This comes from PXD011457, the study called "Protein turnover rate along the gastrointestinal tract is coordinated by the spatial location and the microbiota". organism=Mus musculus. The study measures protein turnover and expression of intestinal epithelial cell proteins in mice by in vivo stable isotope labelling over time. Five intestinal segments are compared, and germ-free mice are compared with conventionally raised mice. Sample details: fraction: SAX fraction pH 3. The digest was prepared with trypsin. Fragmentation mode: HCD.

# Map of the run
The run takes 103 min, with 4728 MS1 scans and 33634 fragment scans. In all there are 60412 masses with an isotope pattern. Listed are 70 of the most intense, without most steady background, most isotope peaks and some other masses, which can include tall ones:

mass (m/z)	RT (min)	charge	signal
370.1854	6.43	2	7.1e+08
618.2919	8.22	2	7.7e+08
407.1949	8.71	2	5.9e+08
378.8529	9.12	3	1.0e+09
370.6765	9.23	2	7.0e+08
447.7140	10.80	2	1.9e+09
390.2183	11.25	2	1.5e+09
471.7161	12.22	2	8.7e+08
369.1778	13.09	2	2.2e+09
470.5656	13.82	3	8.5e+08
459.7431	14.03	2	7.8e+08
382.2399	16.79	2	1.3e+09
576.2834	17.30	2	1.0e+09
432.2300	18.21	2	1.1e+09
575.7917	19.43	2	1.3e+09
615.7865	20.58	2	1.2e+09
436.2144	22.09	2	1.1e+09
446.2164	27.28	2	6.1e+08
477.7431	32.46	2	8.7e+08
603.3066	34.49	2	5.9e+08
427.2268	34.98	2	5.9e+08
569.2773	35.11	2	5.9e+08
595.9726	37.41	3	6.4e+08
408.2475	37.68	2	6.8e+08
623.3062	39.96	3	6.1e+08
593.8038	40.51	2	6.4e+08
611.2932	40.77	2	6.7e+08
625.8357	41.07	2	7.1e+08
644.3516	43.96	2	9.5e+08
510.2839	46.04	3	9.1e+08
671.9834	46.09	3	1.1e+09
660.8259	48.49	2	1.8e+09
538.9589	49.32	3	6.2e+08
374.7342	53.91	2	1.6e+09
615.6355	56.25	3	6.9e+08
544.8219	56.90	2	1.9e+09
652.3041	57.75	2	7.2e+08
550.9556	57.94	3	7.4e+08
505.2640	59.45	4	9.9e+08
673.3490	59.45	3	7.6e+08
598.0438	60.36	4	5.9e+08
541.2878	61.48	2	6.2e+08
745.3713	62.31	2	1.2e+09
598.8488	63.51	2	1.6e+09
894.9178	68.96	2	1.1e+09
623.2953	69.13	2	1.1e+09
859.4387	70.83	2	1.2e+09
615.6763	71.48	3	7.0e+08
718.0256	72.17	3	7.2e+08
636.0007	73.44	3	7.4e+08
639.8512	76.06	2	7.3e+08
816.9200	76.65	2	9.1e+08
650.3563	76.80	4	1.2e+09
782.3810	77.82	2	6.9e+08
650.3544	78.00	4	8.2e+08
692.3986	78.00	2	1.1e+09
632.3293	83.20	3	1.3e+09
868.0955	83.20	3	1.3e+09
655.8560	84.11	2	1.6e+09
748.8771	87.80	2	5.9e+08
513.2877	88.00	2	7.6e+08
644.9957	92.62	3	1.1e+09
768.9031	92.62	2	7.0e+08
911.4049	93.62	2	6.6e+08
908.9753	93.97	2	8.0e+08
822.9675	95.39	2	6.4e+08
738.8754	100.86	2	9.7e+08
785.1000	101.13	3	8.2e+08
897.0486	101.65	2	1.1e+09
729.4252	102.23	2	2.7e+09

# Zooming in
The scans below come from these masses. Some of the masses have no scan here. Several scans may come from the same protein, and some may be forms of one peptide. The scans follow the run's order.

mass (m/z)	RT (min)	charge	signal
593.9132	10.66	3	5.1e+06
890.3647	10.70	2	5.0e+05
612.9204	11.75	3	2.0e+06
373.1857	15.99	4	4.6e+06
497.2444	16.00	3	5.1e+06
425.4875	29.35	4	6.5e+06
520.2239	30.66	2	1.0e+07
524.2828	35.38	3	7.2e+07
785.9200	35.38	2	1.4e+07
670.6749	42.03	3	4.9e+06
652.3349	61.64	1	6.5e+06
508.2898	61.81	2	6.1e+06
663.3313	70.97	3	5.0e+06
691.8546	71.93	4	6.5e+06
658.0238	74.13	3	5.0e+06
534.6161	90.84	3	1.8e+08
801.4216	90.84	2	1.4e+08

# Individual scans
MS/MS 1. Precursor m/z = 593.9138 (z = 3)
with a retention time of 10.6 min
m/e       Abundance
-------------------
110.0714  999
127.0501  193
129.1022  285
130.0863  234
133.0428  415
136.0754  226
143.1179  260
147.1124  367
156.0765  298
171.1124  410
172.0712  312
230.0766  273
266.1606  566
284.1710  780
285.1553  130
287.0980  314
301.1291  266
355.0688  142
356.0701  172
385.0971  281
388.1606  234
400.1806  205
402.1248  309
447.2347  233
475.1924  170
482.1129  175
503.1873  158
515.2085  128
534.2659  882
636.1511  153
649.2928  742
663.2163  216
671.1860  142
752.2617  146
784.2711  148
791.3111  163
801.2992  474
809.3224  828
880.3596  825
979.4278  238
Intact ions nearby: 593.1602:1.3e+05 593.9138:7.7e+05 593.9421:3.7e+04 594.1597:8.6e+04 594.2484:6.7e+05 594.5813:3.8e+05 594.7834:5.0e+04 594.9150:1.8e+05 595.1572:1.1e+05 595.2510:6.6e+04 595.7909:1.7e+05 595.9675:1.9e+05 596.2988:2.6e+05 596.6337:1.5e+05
Explained peaks:
  147.1124 y1
  284.1710 y2
  447.2347 y3
  534.2659 y4
  649.2928 y5
  809.3224 y6
  880.3596 y7
  979.4278 y8
  171.1124 b2
  285.1553 b3
  400.1806 b4
  515.2085 b5
  801.2992 b8
  129.1022 y1-H2O
  130.0863 y1-NH3
  266.1606 y2-H2O
  791.3111 y6-H2O
  784.2711 b8-NH3
  143.1179 a2
  172.0712 internal GN
  230.0766 internal ND
  287.0980 internal GND
  301.1291 internal YH
  388.1606 internal SYH
  402.1248 internal GNDD
  503.1873 internal DSYH
  110.0714 H immonium
  133.0428 C(cam) immonium
  136.0754 Y immonium
Assignment: IGNDDNGDVAC(cam)DSYHK (0.99)
From: Lactase/phlorizin hydrolase (Lct, F8VPT3)

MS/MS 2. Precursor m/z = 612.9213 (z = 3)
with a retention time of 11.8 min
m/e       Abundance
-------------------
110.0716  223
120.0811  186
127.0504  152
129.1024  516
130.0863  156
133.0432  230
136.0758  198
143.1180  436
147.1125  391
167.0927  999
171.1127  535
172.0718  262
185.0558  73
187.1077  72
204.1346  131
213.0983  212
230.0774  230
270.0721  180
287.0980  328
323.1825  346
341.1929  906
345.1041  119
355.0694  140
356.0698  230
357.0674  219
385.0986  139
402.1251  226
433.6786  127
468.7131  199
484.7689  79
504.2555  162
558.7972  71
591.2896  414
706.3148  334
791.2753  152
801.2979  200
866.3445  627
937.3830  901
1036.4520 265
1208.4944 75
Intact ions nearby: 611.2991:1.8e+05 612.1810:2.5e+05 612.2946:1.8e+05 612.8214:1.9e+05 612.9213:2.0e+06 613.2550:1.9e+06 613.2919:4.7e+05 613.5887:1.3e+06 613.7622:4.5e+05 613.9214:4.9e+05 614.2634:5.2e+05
Relative to scan 1, this peptide measures about 57.02 Da heavier. The peaks in common include that scan's b2, b8 and y1. Shifted by that mass: that scan's y2 to 341.1929, y3 to 504.2555, y4 to 591.2896, y5 to 706.3148, y6 to 866.3445.
Explained peaks:
  147.1125 y1
  341.1929 y2
  504.2555 y3
  591.2896 y4
  706.3148 y5
  866.3445 y6
  433.6786 y6²⁺
  937.3830 y7
  1036.4520 y8
  1208.4944 y10
  171.1127 b2
  801.2979 b8
  129.1024 y1-H2O
  130.0863 y1-NH3
  323.1825 y2-H2O
  143.1180 a2
  172.0718 internal GN
  230.0774 internal ND
  287.0980 internal GND
  345.1041 internal NDD
  402.1251 internal GNDD
  110.0716 H immonium
  133.0432 C(cam) immonium
  136.0758 Y immonium
Assignment: IGNDDNGDVAC(cam)DSYH(cam)K (0.75)
From: Lactase/phlorizin hydrolase (Lct, F8VPT3), if the peptide is right

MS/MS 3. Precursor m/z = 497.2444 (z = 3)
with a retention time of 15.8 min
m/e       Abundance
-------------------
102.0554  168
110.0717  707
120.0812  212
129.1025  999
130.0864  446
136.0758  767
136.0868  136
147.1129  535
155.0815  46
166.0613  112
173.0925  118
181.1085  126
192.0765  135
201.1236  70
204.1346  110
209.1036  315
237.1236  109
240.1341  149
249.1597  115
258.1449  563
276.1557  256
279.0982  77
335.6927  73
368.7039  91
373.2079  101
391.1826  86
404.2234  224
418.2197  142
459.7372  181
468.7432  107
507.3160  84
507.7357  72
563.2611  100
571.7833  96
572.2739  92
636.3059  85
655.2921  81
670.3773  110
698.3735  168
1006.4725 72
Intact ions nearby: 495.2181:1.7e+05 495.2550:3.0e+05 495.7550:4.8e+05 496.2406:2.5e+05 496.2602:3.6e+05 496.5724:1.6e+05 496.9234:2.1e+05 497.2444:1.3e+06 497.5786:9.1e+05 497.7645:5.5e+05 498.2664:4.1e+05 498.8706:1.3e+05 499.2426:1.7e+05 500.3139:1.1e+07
Explained peaks:
  147.1129 y1
  276.1557 y2
  391.1826 y3
  655.2921 y5
  209.1036 b2
  698.3735 b6
  418.2197 b7²⁺
  468.7432 b8²⁺
  129.1025 y1-H2O
  130.0864 y1-NH3
  258.1449 y2-H2O
  459.7372 b8-H2O²⁺
  181.1085 a2
  670.3773 a6
  279.0982 internal YD
  102.0554 E immonium
  110.0717 H immonium
  136.0758 Y immonium
Assignment: AHARVYHTYDEK (0.99)
From: Lactase/phlorizin hydrolase (Lct, F8VPT3)

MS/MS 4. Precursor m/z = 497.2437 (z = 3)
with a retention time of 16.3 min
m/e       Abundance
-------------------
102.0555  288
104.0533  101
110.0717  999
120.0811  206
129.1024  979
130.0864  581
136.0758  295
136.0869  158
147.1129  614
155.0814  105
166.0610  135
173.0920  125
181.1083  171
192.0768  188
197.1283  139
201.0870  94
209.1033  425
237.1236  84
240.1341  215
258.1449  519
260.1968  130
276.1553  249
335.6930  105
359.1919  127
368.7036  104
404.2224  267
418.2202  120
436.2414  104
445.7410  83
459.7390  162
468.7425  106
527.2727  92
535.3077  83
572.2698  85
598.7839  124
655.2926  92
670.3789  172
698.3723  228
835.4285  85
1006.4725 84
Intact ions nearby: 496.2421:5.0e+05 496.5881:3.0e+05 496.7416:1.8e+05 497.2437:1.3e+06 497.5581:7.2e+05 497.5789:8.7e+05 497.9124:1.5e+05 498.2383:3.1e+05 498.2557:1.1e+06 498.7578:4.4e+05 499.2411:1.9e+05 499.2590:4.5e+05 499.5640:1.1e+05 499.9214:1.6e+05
The same precursor as scan 3. Shared peaks include scan 3's b2, b6, b7²⁺, b8²⁺, y1, y2 and y5.
Explained peaks:
  147.1129 y1
  276.1553 y2
  655.2926 y5
  209.1033 b2
  436.2414 b4
  535.3077 b5
  698.3723 b6
  835.4285 b7
  418.2202 b7²⁺
  468.7425 b8²⁺
  129.1024 y1-H2O
  130.0864 y1-NH3
  258.1449 y2-H2O
  459.7390 b8-H2O²⁺
  598.7839 b10-H2O²⁺
  181.1083 a2
  670.3789 a6
  102.0555 E immonium
  110.0717 H immonium
  136.0758 Y immonium
Assignment: AHARVYHTYDEK (0.99)
From: Lactase/phlorizin hydrolase (Lct, F8VPT3)

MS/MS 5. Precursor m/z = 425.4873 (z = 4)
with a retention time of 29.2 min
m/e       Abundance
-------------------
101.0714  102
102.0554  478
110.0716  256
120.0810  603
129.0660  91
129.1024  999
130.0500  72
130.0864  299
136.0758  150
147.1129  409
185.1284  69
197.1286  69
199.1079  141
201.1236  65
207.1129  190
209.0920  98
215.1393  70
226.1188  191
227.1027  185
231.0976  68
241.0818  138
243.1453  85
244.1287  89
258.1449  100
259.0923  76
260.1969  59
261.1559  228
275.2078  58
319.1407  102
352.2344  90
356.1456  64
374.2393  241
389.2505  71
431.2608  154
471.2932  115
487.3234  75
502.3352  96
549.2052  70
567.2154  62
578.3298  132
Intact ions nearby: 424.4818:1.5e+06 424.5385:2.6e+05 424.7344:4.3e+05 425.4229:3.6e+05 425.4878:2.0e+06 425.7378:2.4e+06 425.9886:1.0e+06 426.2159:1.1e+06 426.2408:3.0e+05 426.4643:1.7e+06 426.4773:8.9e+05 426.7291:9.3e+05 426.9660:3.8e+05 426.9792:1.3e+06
Explained peaks:
  147.1129 y1
  275.2078 y2
  389.2505 y3
  502.3352 y4
  129.0660 b2
  471.2932 b5
  129.1024 y1-H2O
  130.0864 y1-NH3
  120.0810 b3-H2O²⁺
  352.2344 b4-H2O
  101.0714 a2
  356.1456 internal PEE
  102.0554 E immonium
Assignment: GAKLTPEEEEILNKK (0.50); alternatively KGAKLTPEEEEILNK (0.35)
The fragments do not clearly separate these candidates.

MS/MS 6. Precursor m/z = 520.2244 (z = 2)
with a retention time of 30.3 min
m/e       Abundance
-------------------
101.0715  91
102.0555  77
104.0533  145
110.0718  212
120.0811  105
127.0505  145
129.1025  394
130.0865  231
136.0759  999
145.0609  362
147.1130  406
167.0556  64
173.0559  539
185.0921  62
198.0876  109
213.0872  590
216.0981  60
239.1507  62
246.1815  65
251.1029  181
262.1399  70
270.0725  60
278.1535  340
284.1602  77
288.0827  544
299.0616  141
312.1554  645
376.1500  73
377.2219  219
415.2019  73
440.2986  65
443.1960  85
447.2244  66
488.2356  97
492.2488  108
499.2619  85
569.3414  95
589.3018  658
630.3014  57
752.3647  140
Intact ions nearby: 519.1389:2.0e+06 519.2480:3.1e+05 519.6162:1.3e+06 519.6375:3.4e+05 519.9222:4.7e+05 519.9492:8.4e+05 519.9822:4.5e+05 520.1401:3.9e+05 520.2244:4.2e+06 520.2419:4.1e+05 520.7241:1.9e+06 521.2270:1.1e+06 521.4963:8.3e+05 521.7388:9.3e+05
Explained peaks:
  147.1130 y1
  278.1535 y2
  377.2219 y3
  492.2488 y4
  589.3018 y5
  752.3647 y6
  173.0559 b2
  288.0827 b3
  129.1025 y1-H2O
  130.0865 y1-NH3
  270.0725 b3-H2O
  145.0609 a2
  185.0921 internal PD-CO
  213.0872 internal PD
  312.1554 internal PDV
  376.1500 internal DYP
  443.1960 internal PDVM
  104.0533 M immonium
  136.0759 Y immonium
Assignment: N(deam)GDYPDVMK (0.98)
From: Lactase/phlorizin hydrolase (Lct, F8VPT3)

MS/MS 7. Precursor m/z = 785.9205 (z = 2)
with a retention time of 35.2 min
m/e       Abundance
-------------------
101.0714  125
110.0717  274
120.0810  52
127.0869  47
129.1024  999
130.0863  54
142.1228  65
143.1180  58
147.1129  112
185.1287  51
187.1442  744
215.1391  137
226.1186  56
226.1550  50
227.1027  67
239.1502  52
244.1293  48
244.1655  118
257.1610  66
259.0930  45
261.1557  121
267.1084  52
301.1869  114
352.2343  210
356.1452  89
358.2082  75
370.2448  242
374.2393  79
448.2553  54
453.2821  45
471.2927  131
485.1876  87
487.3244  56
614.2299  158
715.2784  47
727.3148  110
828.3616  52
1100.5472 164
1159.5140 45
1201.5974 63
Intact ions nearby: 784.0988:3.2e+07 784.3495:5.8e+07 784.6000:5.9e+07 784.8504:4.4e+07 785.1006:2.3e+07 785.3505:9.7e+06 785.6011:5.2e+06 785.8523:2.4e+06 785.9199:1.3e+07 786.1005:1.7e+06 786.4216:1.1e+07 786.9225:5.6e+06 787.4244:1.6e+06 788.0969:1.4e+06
Explained peaks:
  147.1129 y1
  261.1557 y2
  374.2393 y3
  487.3244 y4
  1100.5472 y9
  1201.5974 y10
  257.1610 b3
  370.2448 b4
  471.2927 b5
  129.1024 y1-H2O
  130.0863 y1-NH3
  244.1293 y2-NH3
  239.1502 b3-H2O
  352.2343 b4-H2O
  453.2821 b5-H2O
  101.0714 a2
  356.1452 internal PEE
  485.1876 internal PEEE
  614.2299 internal PEEEE
  727.3148 internal PEEEEI
Assignment: GAKLTPEEEEILNK (0.99)
From: Small ribosomal subunit protein eS8 (Rps8, P62242)

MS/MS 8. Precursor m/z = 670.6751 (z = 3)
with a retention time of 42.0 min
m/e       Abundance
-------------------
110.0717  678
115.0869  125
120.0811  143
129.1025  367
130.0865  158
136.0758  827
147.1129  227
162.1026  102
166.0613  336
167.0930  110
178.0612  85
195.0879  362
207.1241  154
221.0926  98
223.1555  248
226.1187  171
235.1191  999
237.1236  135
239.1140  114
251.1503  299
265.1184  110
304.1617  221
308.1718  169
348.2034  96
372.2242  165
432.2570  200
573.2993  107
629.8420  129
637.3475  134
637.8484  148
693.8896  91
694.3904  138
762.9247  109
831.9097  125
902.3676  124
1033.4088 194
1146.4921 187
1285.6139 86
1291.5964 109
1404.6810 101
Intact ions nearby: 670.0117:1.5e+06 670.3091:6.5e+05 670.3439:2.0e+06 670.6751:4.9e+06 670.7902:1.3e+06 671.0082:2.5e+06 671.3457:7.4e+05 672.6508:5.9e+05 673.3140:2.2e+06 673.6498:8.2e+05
Explained peaks:
  147.1129 y1
  372.2242 y3
  1285.6139 y10
  831.9097 y13²⁺
  235.1191 b2
  348.2034 b3
  129.1025 y1-H2O
  130.0865 y1-NH3
  207.1241 a2
  223.1555 internal HL-CO
  226.1187 internal PQ
  237.1236 internal TY-CO
  251.1503 internal HL
  265.1184 internal TY
  110.0717 H immonium
  136.0758 Y immonium
Assignment: PHLTYLTEYRSYNPQK (0.85)
From: Coronin-2A (Coro2a, Q8C0P5)

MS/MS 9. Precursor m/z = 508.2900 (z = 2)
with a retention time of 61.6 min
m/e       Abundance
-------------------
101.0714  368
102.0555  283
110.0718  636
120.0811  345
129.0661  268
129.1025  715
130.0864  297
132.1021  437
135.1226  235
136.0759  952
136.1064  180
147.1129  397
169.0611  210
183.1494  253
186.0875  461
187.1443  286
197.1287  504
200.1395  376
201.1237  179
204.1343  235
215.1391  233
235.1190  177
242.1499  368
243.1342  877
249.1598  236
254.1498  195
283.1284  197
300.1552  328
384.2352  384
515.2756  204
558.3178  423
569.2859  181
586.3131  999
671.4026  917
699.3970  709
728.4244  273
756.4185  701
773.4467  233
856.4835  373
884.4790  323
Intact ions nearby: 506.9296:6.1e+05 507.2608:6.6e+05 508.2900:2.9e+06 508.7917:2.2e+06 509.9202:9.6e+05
Explained peaks:
  132.1021 y1
  384.2352 b3
  515.2756 b4
  586.3131 b5
  699.3970 b6
  756.4185 b7
  884.4790 b8
  242.1499 y2-H2O
  243.1342 y2-NH3
  300.1552 y3-NH3
  569.2859 b5-NH3
  200.1395 a2
  558.3178 a5
  671.4026 a6
  728.4244 a7
  856.4835 a8
  101.0714 Q immonium
Assignment: NLRMALGQL (0.99)
From: Coronin-2A (Coro2a, Q8C0P5)

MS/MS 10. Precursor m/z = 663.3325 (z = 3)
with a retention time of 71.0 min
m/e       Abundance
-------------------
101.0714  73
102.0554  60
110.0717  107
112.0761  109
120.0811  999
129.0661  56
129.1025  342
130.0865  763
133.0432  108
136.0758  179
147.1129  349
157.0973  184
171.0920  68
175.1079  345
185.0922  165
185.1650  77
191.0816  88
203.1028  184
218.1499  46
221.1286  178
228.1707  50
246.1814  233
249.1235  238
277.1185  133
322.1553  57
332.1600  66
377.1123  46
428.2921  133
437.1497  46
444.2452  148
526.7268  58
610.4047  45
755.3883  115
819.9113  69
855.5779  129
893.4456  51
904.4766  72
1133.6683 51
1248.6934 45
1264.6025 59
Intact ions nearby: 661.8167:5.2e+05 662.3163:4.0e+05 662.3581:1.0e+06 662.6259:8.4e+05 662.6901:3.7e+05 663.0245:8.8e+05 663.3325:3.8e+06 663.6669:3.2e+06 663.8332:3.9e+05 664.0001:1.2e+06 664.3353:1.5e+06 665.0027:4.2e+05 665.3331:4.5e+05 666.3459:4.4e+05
Explained peaks:
  147.1129 y1
  246.1814 y2
  855.5779 y7
  428.2921 y7²⁺
  1133.6683 y9
  1248.6934 y10
  755.3883 y12²⁺
  819.9113 y13²⁺
  893.4456 y14²⁺
  203.1028 b2
  129.1025 y1-H2O
  130.0865 y1-NH3
  228.1707 y2-H2O
  185.0922 b2-H2O
  332.1600 b3-H2O
  175.1079 a2
  221.1286 internal TF-CO
  249.1235 internal TF
  277.1185 internal FE
  377.1123 internal C(cam)TD
  437.1497 internal FEC(cam)
  101.0714 Q immonium
  102.0554 E immonium
  120.0811 F immonium
  133.0432 C(cam) immonium
  136.0758 Y immonium
Assignment: TTFEC(cam)TDYDLRQLVVK (0.99)
From: Transcription termination factor 2, mitochondrial (Mterf2, Q8BKY8)

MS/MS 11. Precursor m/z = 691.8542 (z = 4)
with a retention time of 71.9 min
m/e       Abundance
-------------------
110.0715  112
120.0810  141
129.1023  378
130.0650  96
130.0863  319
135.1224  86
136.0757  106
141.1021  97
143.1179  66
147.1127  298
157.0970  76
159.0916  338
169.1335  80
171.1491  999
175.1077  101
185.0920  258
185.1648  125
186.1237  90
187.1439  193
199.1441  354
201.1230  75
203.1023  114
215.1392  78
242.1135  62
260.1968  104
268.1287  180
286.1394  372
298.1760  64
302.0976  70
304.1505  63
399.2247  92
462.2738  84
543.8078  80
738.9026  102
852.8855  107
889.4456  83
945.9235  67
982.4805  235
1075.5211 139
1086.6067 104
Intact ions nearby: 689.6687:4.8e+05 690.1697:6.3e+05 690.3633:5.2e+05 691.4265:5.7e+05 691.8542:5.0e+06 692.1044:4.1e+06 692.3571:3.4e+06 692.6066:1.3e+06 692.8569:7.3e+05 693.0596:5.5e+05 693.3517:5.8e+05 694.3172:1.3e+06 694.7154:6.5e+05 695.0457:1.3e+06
Explained peaks:
  147.1127 y1
  260.1968 y2
  462.2738 y4
  1086.6067 y10
  543.8078 y10²⁺
  738.9026 y13²⁺
  889.4456 y16²⁺
  982.4805 y18²⁺
  1075.5211 y19²⁺
  199.1441 b2
  129.1023 y1-H2O
  130.0863 y1-NH3
  171.1491 a2
  175.1077 internal TT-CO
  185.0920 internal TT-H2O
  187.1439 internal TL-CO
  201.1230 internal VT
  203.1023 internal TT
  215.1392 internal TL
  286.1394 internal TTT-H2O
  302.0976 internal GED
  304.1505 internal TTT
  120.0810 F immonium
  159.0916 W immonium
Assignment: VVTTTLWGEDADKFDGSRQPVMAIK (0.90)
From: Replication protein A 70 kDa DNA-binding subunit (Rpa1, Q8VEE4)

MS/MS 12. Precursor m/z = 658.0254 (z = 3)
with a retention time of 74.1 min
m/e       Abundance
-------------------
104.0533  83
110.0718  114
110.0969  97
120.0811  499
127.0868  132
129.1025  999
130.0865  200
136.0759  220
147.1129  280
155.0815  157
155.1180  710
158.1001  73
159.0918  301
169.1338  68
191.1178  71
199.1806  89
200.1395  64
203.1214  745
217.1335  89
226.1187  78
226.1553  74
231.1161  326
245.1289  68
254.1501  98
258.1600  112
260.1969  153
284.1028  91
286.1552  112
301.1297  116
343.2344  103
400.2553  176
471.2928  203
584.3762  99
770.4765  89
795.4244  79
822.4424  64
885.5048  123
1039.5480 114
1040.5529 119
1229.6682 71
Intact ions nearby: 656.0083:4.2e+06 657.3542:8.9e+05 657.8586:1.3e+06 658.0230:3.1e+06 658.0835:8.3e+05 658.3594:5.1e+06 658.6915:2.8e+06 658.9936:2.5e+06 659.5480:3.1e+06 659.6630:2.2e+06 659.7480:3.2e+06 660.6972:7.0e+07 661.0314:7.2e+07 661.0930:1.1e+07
Explained peaks:
  147.1129 y1
  343.2344 y3
  400.2553 y4
  471.2928 y5
  584.3762 y6
  770.4765 y8
  885.5048 y9
  1229.6682 y12
  231.1161 b2
  129.1025 y1-H2O
  130.0865 y1-NH3
  203.1214 a2
  226.1187 internal AGP
  254.1501 internal GPV
  104.0533 M immonium
  159.0918 W immonium
Assignment: VMVWNLDTKDSVIAGPVK (0.99)
From: Coronin-2A (Coro2a, Q8C0P5)

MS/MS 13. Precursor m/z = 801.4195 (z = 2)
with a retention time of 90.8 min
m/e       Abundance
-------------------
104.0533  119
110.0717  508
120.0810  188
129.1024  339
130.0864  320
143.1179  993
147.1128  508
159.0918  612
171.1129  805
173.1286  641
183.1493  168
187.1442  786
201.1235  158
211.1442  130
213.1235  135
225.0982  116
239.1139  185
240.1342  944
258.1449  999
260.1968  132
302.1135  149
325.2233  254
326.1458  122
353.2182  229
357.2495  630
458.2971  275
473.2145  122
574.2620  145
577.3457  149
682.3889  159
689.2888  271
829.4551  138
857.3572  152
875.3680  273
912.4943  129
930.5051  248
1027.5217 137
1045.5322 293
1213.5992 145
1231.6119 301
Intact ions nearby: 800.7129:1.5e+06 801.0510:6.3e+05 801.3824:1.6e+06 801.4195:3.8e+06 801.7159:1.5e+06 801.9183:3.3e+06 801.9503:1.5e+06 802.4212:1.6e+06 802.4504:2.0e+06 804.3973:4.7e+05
Explained peaks:
  147.1128 y1
  260.1968 y2
  357.2495 y3
  458.2971 y4
  682.3889 y6
  829.4551 y7
  930.5051 y8
  1045.5322 y9
  1231.6119 y10
  171.1129 b2
  258.1449 b3
  129.1024 y1-H2O
  130.0864 y1-NH3
  577.3457 y5-H2O
  912.4943 y8-H2O
  1027.5217 y9-H2O
  1213.5992 y10-H2O
  240.1342 b3-H2O
  353.2182 b4-H2O
  143.1179 a2
  173.1286 internal LS-CO
  183.1493 internal PL-CO
  201.1235 internal LS
  211.1442 internal PL
  225.0982 internal SH
  239.1139 internal HT
  302.1135 internal WD
  326.1458 internal SHT
  473.2145 internal TFSH
  110.0717 H immonium
  120.0810 F immonium
  159.0918 W immonium
Assignment: GLSIWDTFSHTPLK (0.99)
From: Lactase/phlorizin hydrolase (Lct, F8VPT3)

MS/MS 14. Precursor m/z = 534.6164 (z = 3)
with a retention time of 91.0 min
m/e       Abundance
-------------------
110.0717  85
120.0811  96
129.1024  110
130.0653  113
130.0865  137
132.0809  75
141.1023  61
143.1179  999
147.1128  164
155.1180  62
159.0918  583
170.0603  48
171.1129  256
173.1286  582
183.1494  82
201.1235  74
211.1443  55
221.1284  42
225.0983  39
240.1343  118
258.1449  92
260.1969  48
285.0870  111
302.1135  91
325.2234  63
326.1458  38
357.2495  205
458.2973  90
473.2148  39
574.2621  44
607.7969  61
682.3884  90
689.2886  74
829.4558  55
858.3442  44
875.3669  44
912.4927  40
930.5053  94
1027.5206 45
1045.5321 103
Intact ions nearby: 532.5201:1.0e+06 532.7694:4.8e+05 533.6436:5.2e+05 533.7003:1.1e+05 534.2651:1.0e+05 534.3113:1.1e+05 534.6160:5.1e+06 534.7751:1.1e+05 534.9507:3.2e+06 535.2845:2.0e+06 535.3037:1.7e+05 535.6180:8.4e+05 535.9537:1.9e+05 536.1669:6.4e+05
Same neutral mass as scan 13, in a different charge state and at about the same time. Recurring here: that scan's y1, y2, y3, y4, y6, y7, y8 and y9.
Explained peaks:
  147.1128 y1
  260.1969 y2
  357.2495 y3
  458.2973 y4
  682.3884 y6
  829.4558 y7
  930.5053 y8
  1045.5321 y9
  171.1129 b2
  258.1449 b3
  129.1024 y1-H2O
  130.0865 y1-NH3
  912.4927 y8-H2O
  1027.5206 y9-H2O
  607.7969 y10-NH3²⁺
  240.1343 b3-H2O
  143.1179 a2
  173.1286 internal LS-CO
  183.1494 internal PL-CO
  201.1235 internal LS
  211.1443 internal PL
  225.0983 internal SH
  302.1135 internal WD
  326.1458 internal SHT
  473.2148 internal TFSH
  110.0717 H immonium
  120.0811 F immonium
  159.0918 W immonium
Assignment: GLSIWDTFSHTPLK (0.99)
From: Lactase/phlorizin hydrolase (Lct, F8VPT3)

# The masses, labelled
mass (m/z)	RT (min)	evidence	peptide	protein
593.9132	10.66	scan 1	IGNDDNGDVAC(cam)DSYHK	Lct
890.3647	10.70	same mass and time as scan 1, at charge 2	IGNDDNGDVAC(cam)DSYHK	Lct
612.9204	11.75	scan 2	IGNDDNGDVAC(cam)DSYH(cam)K (uncertain)	Lct, if the peptide is right
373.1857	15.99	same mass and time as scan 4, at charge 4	AHARVYHTYDEK	Lct
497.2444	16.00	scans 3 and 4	AHARVYHTYDEK	Lct
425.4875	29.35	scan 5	GAKLTPEEEEILNKK (uncertain)	-
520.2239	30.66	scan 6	N(deam)GDYPDVMK	Lct
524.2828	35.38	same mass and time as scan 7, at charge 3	GAKLTPEEEEILNK	Rps8
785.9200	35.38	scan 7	GAKLTPEEEEILNK	Rps8
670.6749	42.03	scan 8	PHLTYLTEYRSYNPQK	Coro2a
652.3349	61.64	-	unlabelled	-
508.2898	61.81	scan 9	NLRMALGQL	Coro2a
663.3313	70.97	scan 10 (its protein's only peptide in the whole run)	TTFEC(cam)TDYDLRQLVVK	Mterf2 (rests on one peptide)
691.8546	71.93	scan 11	VVTTTLWGEDADKFDGSRQPVMAIK	Rpa1
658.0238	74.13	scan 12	VMVWNLDTKDSVIAGPVK	Coro2a
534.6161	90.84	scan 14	GLSIWDTFSHTPLK	Lct
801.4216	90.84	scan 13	GLSIWDTFSHTPLK	Lct

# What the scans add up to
- Scans 1, 3, 4, 6, 13 and 14: 4 peptides of Lactase/phlorizin hydrolase (Lct, F8VPT3). These scans cover residues 1103-1114, 1164-1172 and 1406-1435 of its 1931 residues. Scan 2 may belong here too.
- Scans 8, 9 and 12: 3 peptides of Coronin-2A (Coro2a, Q8C0P5). These scans cover residues 157-174, 305-320 and 516-524 of its 524 residues.